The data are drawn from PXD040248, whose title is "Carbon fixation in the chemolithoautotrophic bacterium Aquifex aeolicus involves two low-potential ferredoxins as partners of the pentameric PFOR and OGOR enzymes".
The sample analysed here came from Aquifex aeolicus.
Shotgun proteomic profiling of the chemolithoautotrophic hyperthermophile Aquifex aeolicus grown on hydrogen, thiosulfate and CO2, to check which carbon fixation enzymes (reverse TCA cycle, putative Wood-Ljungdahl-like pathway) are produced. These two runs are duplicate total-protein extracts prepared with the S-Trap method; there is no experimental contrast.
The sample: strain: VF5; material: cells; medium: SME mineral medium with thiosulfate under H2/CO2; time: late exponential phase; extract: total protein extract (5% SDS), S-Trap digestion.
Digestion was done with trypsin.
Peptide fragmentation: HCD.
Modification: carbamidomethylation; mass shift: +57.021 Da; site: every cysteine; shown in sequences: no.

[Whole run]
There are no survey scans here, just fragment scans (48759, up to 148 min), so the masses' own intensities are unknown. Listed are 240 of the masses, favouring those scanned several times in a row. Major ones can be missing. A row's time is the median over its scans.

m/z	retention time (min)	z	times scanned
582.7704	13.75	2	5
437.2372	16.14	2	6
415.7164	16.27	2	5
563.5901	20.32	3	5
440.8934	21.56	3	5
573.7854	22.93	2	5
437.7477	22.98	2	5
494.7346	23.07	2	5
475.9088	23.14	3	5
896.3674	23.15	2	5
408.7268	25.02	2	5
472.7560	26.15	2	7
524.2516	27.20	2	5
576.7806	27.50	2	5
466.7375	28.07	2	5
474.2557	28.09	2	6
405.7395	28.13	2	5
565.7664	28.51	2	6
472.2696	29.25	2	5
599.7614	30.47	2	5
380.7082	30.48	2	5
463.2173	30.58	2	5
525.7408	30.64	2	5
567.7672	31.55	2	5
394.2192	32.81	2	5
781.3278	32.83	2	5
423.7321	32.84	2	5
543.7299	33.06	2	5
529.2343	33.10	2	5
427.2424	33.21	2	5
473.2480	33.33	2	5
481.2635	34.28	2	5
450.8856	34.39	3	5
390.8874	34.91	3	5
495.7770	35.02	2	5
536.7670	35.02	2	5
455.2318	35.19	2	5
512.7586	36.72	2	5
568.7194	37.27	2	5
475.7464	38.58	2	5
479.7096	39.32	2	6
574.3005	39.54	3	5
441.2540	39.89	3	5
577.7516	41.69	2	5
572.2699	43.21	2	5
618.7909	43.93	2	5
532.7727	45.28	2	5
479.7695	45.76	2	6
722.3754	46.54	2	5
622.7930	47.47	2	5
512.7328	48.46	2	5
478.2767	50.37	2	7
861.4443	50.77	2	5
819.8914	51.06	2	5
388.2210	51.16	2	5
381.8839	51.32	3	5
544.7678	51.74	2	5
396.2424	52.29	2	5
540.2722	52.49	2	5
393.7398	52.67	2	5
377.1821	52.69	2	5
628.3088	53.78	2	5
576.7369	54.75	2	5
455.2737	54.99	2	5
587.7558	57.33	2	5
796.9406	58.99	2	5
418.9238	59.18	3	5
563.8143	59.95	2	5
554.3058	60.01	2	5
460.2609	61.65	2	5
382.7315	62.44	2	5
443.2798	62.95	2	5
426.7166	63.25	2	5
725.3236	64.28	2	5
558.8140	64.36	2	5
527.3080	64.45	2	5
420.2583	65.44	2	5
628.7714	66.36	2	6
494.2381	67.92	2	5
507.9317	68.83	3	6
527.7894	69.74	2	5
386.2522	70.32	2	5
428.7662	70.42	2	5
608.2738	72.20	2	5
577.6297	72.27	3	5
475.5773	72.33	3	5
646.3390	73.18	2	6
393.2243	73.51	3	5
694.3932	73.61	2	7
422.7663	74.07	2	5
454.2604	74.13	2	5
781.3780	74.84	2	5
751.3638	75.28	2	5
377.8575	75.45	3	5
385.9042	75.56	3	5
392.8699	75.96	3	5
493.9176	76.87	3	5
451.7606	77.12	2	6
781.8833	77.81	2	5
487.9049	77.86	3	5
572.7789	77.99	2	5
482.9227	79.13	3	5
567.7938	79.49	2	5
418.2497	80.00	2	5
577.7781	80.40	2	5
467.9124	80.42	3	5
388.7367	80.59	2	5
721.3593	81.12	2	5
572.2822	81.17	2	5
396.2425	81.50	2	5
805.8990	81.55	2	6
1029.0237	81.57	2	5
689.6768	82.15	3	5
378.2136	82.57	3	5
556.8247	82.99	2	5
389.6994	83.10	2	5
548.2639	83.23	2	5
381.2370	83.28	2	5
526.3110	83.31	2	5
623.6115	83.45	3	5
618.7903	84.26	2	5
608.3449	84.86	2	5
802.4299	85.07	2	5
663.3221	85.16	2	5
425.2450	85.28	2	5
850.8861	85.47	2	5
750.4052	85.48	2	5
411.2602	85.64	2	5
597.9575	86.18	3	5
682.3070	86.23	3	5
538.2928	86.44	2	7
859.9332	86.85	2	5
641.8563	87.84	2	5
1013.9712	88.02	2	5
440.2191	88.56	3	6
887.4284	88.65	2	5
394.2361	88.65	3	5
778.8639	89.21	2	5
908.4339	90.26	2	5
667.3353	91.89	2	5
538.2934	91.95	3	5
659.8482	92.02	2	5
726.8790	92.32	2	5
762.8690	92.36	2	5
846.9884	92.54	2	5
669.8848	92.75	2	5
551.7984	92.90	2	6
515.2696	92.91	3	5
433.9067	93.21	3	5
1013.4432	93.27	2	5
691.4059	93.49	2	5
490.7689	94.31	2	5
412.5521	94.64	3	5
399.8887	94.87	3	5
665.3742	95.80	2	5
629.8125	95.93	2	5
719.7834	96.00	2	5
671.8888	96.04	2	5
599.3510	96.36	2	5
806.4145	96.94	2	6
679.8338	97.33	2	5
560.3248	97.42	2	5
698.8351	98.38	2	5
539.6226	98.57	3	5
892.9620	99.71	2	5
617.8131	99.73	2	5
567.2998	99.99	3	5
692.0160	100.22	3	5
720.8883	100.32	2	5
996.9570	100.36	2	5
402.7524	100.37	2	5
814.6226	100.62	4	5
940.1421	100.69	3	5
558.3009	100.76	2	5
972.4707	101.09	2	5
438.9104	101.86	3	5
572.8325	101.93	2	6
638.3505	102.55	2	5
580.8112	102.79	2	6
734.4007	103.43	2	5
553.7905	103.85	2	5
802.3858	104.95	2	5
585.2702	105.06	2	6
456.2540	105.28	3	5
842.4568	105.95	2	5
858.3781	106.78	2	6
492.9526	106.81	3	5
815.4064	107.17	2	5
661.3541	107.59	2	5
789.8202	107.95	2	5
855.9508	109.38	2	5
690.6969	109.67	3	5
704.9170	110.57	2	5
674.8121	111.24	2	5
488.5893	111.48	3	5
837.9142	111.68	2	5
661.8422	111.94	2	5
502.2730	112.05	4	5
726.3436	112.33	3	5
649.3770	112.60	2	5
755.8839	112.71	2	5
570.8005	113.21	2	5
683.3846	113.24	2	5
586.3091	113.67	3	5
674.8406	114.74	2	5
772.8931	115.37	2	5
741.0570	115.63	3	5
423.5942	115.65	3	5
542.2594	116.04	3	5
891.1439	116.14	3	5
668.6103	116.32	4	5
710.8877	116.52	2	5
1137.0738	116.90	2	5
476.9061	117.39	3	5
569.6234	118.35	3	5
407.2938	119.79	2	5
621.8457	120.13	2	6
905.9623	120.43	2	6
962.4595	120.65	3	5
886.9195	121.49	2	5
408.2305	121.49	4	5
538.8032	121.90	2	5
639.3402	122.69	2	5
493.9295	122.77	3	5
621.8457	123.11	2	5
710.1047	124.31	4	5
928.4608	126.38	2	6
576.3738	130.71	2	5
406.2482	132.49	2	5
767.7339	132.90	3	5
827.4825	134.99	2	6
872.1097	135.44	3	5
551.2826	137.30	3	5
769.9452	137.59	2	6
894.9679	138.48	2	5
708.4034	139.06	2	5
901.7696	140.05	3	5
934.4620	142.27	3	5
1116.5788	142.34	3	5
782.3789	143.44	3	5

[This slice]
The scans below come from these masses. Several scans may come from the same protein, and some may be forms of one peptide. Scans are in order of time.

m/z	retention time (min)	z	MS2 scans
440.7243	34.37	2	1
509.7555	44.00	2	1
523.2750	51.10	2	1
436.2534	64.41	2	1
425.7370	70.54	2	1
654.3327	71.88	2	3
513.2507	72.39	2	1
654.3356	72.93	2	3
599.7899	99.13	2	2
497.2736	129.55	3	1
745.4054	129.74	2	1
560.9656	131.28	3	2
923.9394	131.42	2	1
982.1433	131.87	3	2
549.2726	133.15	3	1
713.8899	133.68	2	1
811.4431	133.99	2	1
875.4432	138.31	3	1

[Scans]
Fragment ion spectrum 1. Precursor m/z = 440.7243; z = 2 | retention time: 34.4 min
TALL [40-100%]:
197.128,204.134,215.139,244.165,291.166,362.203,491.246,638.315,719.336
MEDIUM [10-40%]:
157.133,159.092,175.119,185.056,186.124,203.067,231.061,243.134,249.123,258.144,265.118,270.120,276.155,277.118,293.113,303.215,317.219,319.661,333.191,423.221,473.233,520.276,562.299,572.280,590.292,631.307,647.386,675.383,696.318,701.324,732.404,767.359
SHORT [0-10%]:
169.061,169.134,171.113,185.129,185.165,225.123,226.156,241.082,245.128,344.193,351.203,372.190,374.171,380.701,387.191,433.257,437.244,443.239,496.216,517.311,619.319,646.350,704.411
Top hit: LEFAESGK
P(correct): 0.80
Runners-up: LEFEASGK - 0.15
Source protein: Ribosomal protein uS12 methylthiotransferase RimO (rimO, O67016), if the peptide is right
Fragment annotation, taking the likeliest candidate: 204.134 = y(2), 291.166 = y(3), 491.246 = y(5), 638.315 = y(6), 319.661 = y(6)++, 767.359 = y(7), 243.134 = b(2), 186.124 = y(2)-H2O, 473.233 = y(5)-H2O, 225.123 = b(2)-H2O, 372.190 = b(3)-H2O, 215.139 = a(2)

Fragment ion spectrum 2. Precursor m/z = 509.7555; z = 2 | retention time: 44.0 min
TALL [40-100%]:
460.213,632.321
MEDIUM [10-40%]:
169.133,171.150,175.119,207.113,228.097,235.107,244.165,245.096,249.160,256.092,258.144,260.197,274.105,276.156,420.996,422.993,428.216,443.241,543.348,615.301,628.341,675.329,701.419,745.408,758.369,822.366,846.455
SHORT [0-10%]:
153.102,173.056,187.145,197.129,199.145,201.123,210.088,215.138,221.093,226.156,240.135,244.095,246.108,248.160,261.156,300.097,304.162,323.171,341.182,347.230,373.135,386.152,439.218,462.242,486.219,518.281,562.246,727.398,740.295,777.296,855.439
Top hit: DGTINEELK
P(correct): 0.99
Source protein: CRISPR type III-associated protein domain-containing protein (aq_380, O66701)
Fragment annotation: 260.197 = y(2), 518.281 = y(4), 632.321 = y(5), 745.408 = y(6), 846.455 = y(7), 173.056 = b(2), 274.105 = b(3), 615.301 = y(5)-NH3, 727.398 = y(6)-H2O, 443.241 = y(8)-H2O++, 256.092 = b(3)-H2O, 246.108 = a(3), 373.135 = NEE internal, 486.219 = INEE internal

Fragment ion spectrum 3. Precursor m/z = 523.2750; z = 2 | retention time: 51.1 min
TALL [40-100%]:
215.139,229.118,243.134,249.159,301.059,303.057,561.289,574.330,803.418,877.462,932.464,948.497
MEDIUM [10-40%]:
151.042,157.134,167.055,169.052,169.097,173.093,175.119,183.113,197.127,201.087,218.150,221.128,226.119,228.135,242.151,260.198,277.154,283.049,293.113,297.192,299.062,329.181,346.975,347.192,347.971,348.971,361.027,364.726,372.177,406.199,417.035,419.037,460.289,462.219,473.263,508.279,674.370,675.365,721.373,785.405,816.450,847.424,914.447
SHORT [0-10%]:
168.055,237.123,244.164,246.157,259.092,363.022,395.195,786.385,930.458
Top hit: IEEIVDEAK
P(correct): 0.99
Source protein: Ribosomal protein uS12 methylthiotransferase RimO (rimO, O67016)
Fragment annotation: 218.150 = y(2), 347.192 = y(3), 462.219 = y(4), 561.289 = y(5), 674.370 = y(6), 803.418 = y(7), 932.464 = y(8), 243.134 = b(2), 372.177 = b(3), 329.181 = y(3)-H2O, 785.405 = y(7)-H2O, 786.385 = y(7)-NH3, 914.447 = y(8)-H2O, 215.139 = a(2)

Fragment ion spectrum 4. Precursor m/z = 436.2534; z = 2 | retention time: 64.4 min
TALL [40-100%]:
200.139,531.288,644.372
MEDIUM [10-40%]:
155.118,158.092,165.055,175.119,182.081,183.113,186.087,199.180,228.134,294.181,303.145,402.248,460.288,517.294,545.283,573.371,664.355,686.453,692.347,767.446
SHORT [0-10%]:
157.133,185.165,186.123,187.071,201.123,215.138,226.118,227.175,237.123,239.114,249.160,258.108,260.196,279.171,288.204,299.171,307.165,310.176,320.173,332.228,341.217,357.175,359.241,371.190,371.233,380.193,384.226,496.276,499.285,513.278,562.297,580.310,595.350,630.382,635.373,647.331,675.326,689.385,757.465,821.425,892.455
Top hit: NLIENIR
P(correct): 0.99
Source protein: Ribosomal protein uS12 methylthiotransferase RimO (rimO, O67016)
Fragment annotation: 175.119 = y(1), 288.204 = y(2), 402.248 = y(3), 531.288 = y(4), 644.372 = y(5), 757.465 = y(6), 228.134 = b(2), 341.217 = b(3), 158.092 = y(1)-NH3, 513.278 = y(4)-H2O, 200.139 = a(2), 199.180 = LI-CO internal, 227.175 = LI internal, 357.175 = IEN internal

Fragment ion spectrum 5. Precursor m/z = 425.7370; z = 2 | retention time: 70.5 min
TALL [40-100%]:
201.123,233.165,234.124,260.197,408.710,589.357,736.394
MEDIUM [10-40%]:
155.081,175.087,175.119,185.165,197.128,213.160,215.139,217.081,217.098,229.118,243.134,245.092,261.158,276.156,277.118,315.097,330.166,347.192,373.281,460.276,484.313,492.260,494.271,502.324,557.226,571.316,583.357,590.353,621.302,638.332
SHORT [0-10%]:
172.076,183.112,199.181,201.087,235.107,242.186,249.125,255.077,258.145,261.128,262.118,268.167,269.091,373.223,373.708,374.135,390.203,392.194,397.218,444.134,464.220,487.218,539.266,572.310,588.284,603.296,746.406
Top hit: NFSEILK
P(correct): 0.95
Source protein: CRISPR type III-associated protein domain-containing protein (aq_380, O66701)
Fragment annotation: 260.197 = y(2), 373.281 = y(3), 502.324 = y(4), 589.357 = y(5), 262.118 = b(2), 242.186 = y(2)-H2O, 484.313 = y(4)-H2O, 245.092 = b(2)-NH3, 234.124 = a(2), 330.166 = SEI internal

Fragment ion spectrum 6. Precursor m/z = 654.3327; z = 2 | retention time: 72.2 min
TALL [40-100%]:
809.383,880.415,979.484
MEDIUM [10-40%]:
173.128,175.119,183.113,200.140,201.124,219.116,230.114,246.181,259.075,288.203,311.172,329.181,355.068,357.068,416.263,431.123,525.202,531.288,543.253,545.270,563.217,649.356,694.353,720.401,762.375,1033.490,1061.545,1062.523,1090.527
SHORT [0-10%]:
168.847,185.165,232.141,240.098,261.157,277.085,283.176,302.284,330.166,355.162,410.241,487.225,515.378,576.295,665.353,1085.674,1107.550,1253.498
Top hit: VTQVADYDLAGR
P(correct): 0.99
Source protein: Ribosomal protein uS12 methylthiotransferase RimO (rimO, O67016)
Fragment annotation: 175.119 = y(1), 232.141 = y(2), 416.263 = y(4), 531.288 = y(5), 694.353 = y(6), 809.383 = y(7), 880.415 = y(8), 979.484 = y(9), 1107.550 = y(10), 201.124 = b(2), 329.181 = b(3), 1090.527 = y(10)-NH3, 545.270 = y(10)-H2O++, 183.113 = b(2)-H2O, 311.172 = b(3)-H2O, 410.241 = b(4)-H2O, 173.128 = a(2), 230.114 = TQ internal

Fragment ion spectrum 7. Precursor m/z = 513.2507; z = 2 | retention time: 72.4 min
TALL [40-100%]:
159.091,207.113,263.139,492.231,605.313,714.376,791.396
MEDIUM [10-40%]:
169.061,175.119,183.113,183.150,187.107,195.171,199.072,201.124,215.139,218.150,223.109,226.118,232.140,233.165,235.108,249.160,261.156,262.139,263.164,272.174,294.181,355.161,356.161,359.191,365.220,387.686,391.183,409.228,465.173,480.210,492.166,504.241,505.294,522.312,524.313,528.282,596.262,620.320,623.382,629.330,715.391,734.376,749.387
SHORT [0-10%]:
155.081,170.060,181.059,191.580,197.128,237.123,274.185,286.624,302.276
Top hit: AYWITEDK
P(correct): 0.99
Source protein: Flagellar biosynthesis protein FlhA (flhA, O67265)
Fragment annotation: 262.139 = y(2), 391.183 = y(3), 492.231 = y(4), 605.313 = y(5), 791.396 = y(6), 235.108 = b(2), 387.686 = y(6)-NH3++, 207.113 = a(2), 504.241 = parent-H2O++, 159.091 = immonium W

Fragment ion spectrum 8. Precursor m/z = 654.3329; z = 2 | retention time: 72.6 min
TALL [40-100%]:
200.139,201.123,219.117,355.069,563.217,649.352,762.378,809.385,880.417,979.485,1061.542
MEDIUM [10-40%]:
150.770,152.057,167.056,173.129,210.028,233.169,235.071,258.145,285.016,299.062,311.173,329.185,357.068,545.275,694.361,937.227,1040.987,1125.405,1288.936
The same precursor as scan 6 and at about the same time. Recurring here: that scan's b(2), b(3), y(6), y(7), y(8) and y(9).
Top hit: VTQVADYDLAGR
P(correct): 0.90
Source protein: Ribosomal protein uS12 methylthiotransferase RimO (rimO, O67016)
Fragment annotation: 694.361 = y(6), 809.385 = y(7), 880.417 = y(8), 979.485 = y(9), 201.123 = b(2), 329.185 = b(3), 545.275 = y(10)-H2O++, 311.173 = b(3)-H2O, 173.129 = a(2)

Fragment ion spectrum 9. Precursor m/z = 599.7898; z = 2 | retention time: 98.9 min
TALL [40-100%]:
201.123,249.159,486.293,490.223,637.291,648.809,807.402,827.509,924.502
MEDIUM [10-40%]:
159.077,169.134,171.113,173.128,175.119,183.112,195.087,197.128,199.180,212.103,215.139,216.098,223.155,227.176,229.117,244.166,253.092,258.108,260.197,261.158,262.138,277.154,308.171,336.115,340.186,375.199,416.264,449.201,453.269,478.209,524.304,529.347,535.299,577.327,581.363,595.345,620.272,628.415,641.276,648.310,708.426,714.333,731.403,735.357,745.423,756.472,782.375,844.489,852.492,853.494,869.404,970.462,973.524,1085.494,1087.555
Top hit: LDYGIFDGGNK
P(correct): 0.99
Source protein: CRISPR type III-associated protein domain-containing protein (aq_380, O66701)
Fragment annotation: 261.158 = y(2), 375.199 = y(4), 490.223 = y(5), 637.291 = y(6), 807.402 = y(8), 970.462 = y(9), 1085.494 = y(10), 229.117 = b(2), 449.201 = b(4), 620.272 = y(6)-NH3, 201.123 = a(2)

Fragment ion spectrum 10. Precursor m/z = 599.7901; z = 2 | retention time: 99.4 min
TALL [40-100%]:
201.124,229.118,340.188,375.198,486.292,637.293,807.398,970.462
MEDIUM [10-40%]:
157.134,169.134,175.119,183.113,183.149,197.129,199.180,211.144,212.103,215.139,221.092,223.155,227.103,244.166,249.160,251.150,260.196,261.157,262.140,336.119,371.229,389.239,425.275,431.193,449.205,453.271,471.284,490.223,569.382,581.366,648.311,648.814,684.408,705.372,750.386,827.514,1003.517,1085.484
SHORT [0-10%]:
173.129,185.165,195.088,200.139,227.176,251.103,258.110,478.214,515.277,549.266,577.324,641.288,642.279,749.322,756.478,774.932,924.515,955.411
The same precursor as scan 9 and at about the same time. Recurring here: that scan's b(4), y(2), y(4), y(5), y(6), y(8), y(9) and y(10).
Top hit: LDYGIFDGGNK
P(correct): 0.99
Source protein: CRISPR type III-associated protein domain-containing protein (aq_380, O66701)
Fragment annotation: 261.157 = y(2), 375.198 = y(4), 490.223 = y(5), 637.293 = y(6), 750.386 = y(7), 807.398 = y(8), 970.462 = y(9), 1085.484 = y(10), 229.118 = b(2), 449.205 = b(4), 431.193 = b(4)-H2O, 201.124 = a(2), 336.119 = DYG internal

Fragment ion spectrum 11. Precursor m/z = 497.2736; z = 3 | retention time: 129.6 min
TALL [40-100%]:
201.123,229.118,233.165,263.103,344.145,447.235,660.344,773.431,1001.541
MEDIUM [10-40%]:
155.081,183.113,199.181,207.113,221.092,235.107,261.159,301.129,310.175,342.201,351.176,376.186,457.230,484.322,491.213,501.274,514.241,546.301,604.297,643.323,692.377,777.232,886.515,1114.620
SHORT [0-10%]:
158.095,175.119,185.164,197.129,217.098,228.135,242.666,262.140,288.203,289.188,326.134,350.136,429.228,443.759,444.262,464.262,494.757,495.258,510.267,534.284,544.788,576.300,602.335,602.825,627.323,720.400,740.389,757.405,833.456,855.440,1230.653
Top hit: IFDLDLINVHYK
P(correct): 0.99
Source protein: CRISPR type III-associated protein domain-containing protein (aq_380, O66701)
Fragment annotation: 310.175 = y(2), 447.235 = y(3), 546.301 = y(4), 660.344 = y(5), 773.431 = y(6), 886.515 = y(7), 443.759 = y(7)++, 1001.541 = y(8), 501.274 = y(8)++, 1114.620 = y(9), 261.159 = b(2), 376.186 = b(3), 604.297 = b(5), 643.323 = y(5)-NH3, 233.165 = a(2), 576.300 = a(5), 201.123 = DL-CO internal, 228.135 = IN internal, 229.118 = DL internal, 235.107 = FD-CO internal, 263.103 = FD internal, 301.129 = HY internal, 342.201 = LDL internal, 344.145 = DLD internal, 351.176 = NVH internal, 457.230 = DLDL internal, 464.262 = INVH internal, 491.213 = FDLD internal, 514.241 = NVHY internal, 444.262 = y(7)++ iso1

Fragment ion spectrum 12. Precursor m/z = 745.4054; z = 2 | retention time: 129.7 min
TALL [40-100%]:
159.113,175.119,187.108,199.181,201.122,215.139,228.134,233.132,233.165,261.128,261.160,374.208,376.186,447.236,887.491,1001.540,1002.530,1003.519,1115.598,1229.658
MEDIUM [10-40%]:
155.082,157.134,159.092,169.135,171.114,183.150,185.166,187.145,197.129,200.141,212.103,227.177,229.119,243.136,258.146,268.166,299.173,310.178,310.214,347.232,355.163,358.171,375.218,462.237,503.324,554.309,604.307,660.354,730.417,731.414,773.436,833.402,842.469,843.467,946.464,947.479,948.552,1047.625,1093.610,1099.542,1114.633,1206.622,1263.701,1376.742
Same neutral mass as scan 11, in a different charge state and at about the same time. Recurring here: that scan's b(3), b(5), y(2), y(3), y(5), y(6), y(8) and y(9).
Top hit: IFDLDLINVHYK
P(correct): 0.99
Source protein: CRISPR type III-associated protein domain-containing protein (aq_380, O66701)
Fragment annotation: 310.178 = y(2), 447.236 = y(3), 660.354 = y(5), 773.436 = y(6), 1001.540 = y(8), 1114.633 = y(9), 1229.658 = y(10), 1376.742 = y(11), 261.160 = b(2), 376.186 = b(3), 604.307 = b(5), 358.171 = b(3)-H2O, 233.165 = a(2)

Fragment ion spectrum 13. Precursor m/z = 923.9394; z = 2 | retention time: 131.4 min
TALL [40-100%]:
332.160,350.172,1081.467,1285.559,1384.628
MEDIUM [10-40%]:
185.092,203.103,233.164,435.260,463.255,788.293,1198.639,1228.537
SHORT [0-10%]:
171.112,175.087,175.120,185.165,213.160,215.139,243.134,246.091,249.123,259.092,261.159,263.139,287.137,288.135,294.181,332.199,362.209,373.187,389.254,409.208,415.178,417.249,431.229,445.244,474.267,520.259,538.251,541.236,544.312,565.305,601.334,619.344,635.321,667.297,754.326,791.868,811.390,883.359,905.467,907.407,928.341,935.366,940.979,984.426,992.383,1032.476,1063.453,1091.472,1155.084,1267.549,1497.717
Top hit: TTFIVGFPTESEEDFK
P(correct): 0.99
Source protein: Ribosomal protein uS12 methylthiotransferase RimO (rimO, O67016)
Fragment annotation: 294.181 = y(2), 409.208 = y(3), 538.251 = y(4), 667.297 = y(5), 754.326 = y(6), 1081.467 = y(9), 541.236 = y(9)++, 1228.537 = y(10), 1285.559 = y(11), 1384.628 = y(12), 1497.717 = y(13), 203.103 = b(2), 350.172 = b(3), 463.255 = b(4), 619.344 = b(6), 1063.453 = y(9)-H2O, 1267.549 = y(11)-H2O, 185.092 = b(2)-H2O, 332.160 = b(3)-H2O, 445.244 = b(4)-H2O, 544.312 = b(5)-H2O, 601.334 = b(6)-H2O, 435.260 = a(4), 185.165 = IV-CO internal, 213.160 = IV internal, 233.164 = FI-CO internal, 249.123 = TF internal, 259.092 = EE internal, 261.159 = FI internal, 362.209 = TFI internal, 417.249 = FIVG internal

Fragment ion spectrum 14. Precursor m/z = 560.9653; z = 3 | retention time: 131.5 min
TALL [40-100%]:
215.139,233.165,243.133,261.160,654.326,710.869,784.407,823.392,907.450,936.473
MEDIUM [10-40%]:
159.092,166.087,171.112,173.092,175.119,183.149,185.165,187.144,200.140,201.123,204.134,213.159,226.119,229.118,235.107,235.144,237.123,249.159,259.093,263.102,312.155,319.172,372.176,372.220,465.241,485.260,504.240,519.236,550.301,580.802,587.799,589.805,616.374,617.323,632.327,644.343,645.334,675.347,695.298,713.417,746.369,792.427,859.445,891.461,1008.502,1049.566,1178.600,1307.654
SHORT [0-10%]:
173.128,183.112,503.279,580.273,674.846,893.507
Top hit: IFLEEIIKDDNFGK
P(correct): 0.99
Source protein: CRISPR type III-associated protein domain-containing protein (aq_380, O66701)
Fragment annotation: 204.134 = y(2), 465.241 = y(4), 580.273 = y(5), 695.298 = y(6), 823.392 = y(7), 936.473 = y(8), 1049.566 = y(9), 1178.600 = y(10), 589.805 = y(10)++, 1307.654 = y(11), 654.326 = y(11)++, 710.869 = y(12)++, 784.407 = y(13)++, 261.160 = b(2), 503.279 = b(4), 632.327 = b(5), 580.802 = y(10)-H2O++, 233.165 = a(2), 215.139 = LE-CO internal, 243.133 = LE internal, 259.093 = EE internal, 372.176 = LEE internal, 485.260 = LEEI internal

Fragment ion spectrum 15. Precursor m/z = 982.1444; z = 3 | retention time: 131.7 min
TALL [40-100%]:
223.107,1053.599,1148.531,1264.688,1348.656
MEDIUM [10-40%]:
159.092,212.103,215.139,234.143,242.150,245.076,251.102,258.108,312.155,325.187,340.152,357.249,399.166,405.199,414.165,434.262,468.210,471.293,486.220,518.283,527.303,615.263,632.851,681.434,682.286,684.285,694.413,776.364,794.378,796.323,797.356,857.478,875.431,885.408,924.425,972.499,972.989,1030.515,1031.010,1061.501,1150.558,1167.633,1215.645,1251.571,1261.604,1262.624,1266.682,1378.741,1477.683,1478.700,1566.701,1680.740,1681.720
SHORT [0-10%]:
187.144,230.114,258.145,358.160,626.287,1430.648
Top hit: SYYTQNKPPGDWENPNPVYFLTVSK
P(correct): 0.99
Source protein: CRISPR type III-associated protein domain-containing protein (aq_380, O66701)
Fragment annotation: 234.143 = y(2), 434.262 = y(4), 694.413 = y(6), 857.478 = y(7), 1053.599 = y(9), 527.303 = y(9)++, 1167.633 = y(10), 1264.688 = y(11), 632.851 = y(11)++, 1378.741 = y(12), 1030.515 = y(18)++, 251.102 = b(2), 414.165 = b(3), 885.408 = b(7), 1251.571 = b(11), 626.287 = b(11)++, 1566.701 = b(13), 1680.740 = b(14), 972.989 = y(17)-H2O++, 1061.501 = b(9)-H2O, 223.107 = a(2), 187.144 = LT-CO internal, 212.103 = NP internal, 215.139 = LT internal, 230.114 = TQ internal, 682.286 = PPGDWE internal, 159.092 = immonium W, 1031.010 = y(18)++ iso1

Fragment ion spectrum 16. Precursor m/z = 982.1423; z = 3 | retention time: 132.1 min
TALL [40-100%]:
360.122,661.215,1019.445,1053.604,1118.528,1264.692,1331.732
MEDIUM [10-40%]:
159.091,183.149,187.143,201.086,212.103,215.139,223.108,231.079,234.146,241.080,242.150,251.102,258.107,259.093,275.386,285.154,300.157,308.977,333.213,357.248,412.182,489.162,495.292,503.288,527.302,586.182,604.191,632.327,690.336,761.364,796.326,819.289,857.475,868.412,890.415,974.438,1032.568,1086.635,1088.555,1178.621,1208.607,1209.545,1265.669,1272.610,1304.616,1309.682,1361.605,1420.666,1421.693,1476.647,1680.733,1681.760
Same precursor as scan 15 and at about the same time. Shared peaks include scan 15's b(2), b(14), y(2), y(7), y(9), y(9)++ and y(11).
Top hit: SYYTQNKPPGDWENPNPVYFLTVSK
P(correct): 0.90
Source protein: CRISPR type III-associated protein domain-containing protein (aq_380, O66701)
Fragment annotation: 234.146 = y(2), 333.213 = y(3), 857.475 = y(7), 1053.604 = y(9), 527.302 = y(9)++, 1264.692 = y(11), 251.102 = b(2), 1680.733 = b(14), 1118.528 = b(10)-H2O, 223.108 = a(2), 159.091 = immonium W

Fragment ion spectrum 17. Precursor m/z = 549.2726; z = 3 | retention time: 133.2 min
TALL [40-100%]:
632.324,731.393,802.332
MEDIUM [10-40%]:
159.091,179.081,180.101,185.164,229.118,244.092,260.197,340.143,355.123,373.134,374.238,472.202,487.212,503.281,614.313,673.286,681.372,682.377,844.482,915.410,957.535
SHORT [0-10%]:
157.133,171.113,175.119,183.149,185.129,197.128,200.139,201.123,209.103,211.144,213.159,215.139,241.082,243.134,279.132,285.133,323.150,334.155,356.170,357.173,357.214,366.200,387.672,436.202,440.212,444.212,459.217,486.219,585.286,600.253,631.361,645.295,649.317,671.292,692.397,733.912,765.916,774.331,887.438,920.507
Top hit: MAHFWEIVEENIK
P(correct): 0.99
Source protein: CRISPR type III-associated protein domain-containing protein (aq_380, O66701)
Fragment annotation: 260.197 = y(2), 374.238 = y(3), 503.281 = y(4), 632.324 = y(5), 731.393 = y(6), 366.200 = y(6)++, 844.482 = y(7), 340.143 = b(3), 487.212 = b(4), 673.286 = b(5), 802.332 = b(6), 915.410 = b(7), 357.214 = y(3)-NH3, 614.313 = y(5)-H2O, 459.217 = a(4), 645.295 = a(5), 185.164 = IV-CO internal, 201.123 = VE-CO internal, 209.103 = AH internal, 213.159 = IV internal, 215.139 = EI-CO internal, 229.118 = VE internal, 243.134 = EI internal, 244.092 = EN internal, 285.133 = HF internal, 334.155 = FW internal, 355.123 = EEN-H2O internal, 356.170 = AHF internal, 357.173 = ENI internal, 373.134 = EEN internal, 472.202 = VEEN internal, 486.219 = EENI internal, 600.253 = HFWE internal, 159.091 = immonium W

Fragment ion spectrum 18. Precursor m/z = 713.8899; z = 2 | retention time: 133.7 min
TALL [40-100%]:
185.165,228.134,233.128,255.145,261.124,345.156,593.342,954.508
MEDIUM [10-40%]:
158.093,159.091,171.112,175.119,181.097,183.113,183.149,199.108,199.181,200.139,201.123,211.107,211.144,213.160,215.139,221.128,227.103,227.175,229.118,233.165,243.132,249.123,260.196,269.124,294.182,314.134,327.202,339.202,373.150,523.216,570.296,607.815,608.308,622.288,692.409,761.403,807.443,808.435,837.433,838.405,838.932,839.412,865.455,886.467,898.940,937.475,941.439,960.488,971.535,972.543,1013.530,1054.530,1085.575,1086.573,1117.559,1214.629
Top hit: VLPYFDVPLQHV
P(correct): 0.99
Source protein: Ribosomal protein uS12 methylthiotransferase RimO (rimO, O67016)
Fragment annotation: 255.145 = y(2), 593.342 = y(5), 692.409 = y(6), 807.443 = y(7), 954.508 = y(8), 1117.559 = y(9), 1214.629 = y(10), 607.815 = y(10)++, 213.160 = b(2), 937.475 = y(8)-NH3, 185.165 = a(2), 339.202 = PLQ internal, 523.216 = PYFD internal, 622.288 = PYFDV internal

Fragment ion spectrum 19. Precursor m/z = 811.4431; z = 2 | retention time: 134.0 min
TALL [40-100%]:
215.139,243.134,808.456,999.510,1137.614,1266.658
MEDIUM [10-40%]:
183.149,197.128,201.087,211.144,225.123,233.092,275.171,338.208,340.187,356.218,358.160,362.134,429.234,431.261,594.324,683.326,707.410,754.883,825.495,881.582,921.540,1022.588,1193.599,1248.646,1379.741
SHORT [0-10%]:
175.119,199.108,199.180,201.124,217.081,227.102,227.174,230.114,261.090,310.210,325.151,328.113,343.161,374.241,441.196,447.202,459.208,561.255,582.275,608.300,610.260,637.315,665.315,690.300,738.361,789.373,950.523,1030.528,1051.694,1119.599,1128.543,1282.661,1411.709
Top hit: ELLEDTLTLYGVGAK
P(correct): 0.90
Source protein: CRISPR type III-associated protein domain-containing protein (aq_380, O66701)
Fragment annotation: 275.171 = y(3), 374.241 = y(4), 431.261 = y(5), 594.324 = y(6), 707.410 = y(7), 808.456 = y(8), 921.540 = y(9), 1022.588 = y(10), 1137.614 = y(11), 1266.658 = y(12), 1379.741 = y(13), 243.134 = b(2), 356.218 = b(3), 1248.646 = b(11), 201.124 = y(2)-NH3, 1119.599 = y(11)-H2O, 225.123 = b(2)-H2O, 338.208 = b(3)-H2O, 582.275 = b(5)-H2O, 683.326 = b(6)-H2O, 215.139 = a(2), 199.180 = LL-CO internal, 217.081 = DT internal, 227.174 = LL internal, 358.160 = LED internal, 459.208 = LEDT internal

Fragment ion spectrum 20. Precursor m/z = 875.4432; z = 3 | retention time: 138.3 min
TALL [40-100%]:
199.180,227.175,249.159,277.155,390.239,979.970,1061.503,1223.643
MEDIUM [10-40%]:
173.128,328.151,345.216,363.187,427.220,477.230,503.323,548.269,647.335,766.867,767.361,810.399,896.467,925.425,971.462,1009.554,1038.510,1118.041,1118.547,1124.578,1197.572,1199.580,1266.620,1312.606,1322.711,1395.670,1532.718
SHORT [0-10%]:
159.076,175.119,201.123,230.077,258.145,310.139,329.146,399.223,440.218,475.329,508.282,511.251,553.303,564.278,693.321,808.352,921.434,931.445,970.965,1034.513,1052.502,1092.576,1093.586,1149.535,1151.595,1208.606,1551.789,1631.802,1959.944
Top hit: LLYLYPTEVHEDLIDYVANSEK
P(correct): 0.99
Source protein: Ribosomal protein uS12 methylthiotransferase RimO (rimO, O67016)
Fragment annotation: 363.187 = y(3), 477.230 = y(4), 548.269 = y(5), 647.335 = y(6), 810.399 = y(7), 925.425 = y(8), 1038.510 = y(9), 1151.595 = y(10), 1266.620 = y(11), 1395.670 = y(12), 1532.718 = y(13), 766.867 = y(13)++, 1631.802 = y(14), 931.445 = y(16)++, 979.970 = y(17)++, 1061.503 = y(18)++, 1118.041 = y(19)++, 1199.580 = y(20)++, 227.175 = b(2), 390.239 = b(3), 503.323 = b(4), 258.145 = y(2)-H2O, 970.965 = y(17)-H2O++, 971.462 = y(17)-NH3++, 1052.502 = y(18)-H2O++, 199.180 = a(2), 475.329 = a(4), 249.159 = LY-CO internal, 277.155 = LY internal, 310.139 = PTE-H2O internal, 328.151 = PTE internal, 427.220 = PTEV internal, 440.218 = YLY internal, 553.303 = LYLY internal, 564.278 = PTEVH internal, 693.321 = PTEVHE internal, 1118.547 = y(19)++ iso1

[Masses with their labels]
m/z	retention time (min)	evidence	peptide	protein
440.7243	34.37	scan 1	LEFAESGK (uncertain)	rimO, if the peptide is right
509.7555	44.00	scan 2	DGTINEELK	CRISPR type III-associated protein domain-containing protein (O66701)
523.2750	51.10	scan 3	IEEIVDEAK	rimO
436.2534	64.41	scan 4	NLIENIR	rimO
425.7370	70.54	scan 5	NFSEILK	CRISPR type III-associated protein domain-containing protein (O66701)
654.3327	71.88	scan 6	VTQVADYDLAGR	rimO
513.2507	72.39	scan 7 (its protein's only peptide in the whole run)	AYWITEDK	flhA (rests on one peptide)
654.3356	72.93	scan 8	VTQVADYDLAGR	rimO
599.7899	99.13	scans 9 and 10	LDYGIFDGGNK	CRISPR type III-associated protein domain-containing protein (O66701)
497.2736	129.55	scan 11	IFDLDLINVHYK	CRISPR type III-associated protein domain-containing protein (O66701)
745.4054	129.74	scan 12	IFDLDLINVHYK	CRISPR type III-associated protein domain-containing protein (O66701)
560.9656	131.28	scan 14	IFLEEIIKDDNFGK	CRISPR type III-associated protein domain-containing protein (O66701)
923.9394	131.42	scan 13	TTFIVGFPTESEEDFK	rimO
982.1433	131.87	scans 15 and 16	SYYTQNKPPGDWENPNPVYFLTVSK	CRISPR type III-associated protein domain-containing protein (O66701)
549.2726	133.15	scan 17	MAHFWEIVEENIK	CRISPR type III-associated protein domain-containing protein (O66701)
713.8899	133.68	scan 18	VLPYFDVPLQHV	rimO
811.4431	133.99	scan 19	ELLEDTLTLYGVGAK	CRISPR type III-associated protein domain-containing protein (O66701)
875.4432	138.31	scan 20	LLYLYPTEVHEDLIDYVANSEK	rimO

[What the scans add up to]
- Scans 2, 5, 9, 10, 11, 12, 14, 15, 16, 17 and 19: 8 peptides of CRISPR type III-associated protein domain-containing protein (aq_380, O66701). These scans cover residues 84-92, 94-107, 114-120, 189-201, 265-301, 346-360 and 363-373 of its 373 residues.
- Scans 3, 4, 6, 8, 13, 18 and 20: 6 peptides of Ribosomal protein uS12 methylthiotransferase RimO (rimO, O67016). These scans cover residues 155-163, 211-244, 263-269, 279-294 and 408-419 of its 432 residues. Scan 1 may belong here too.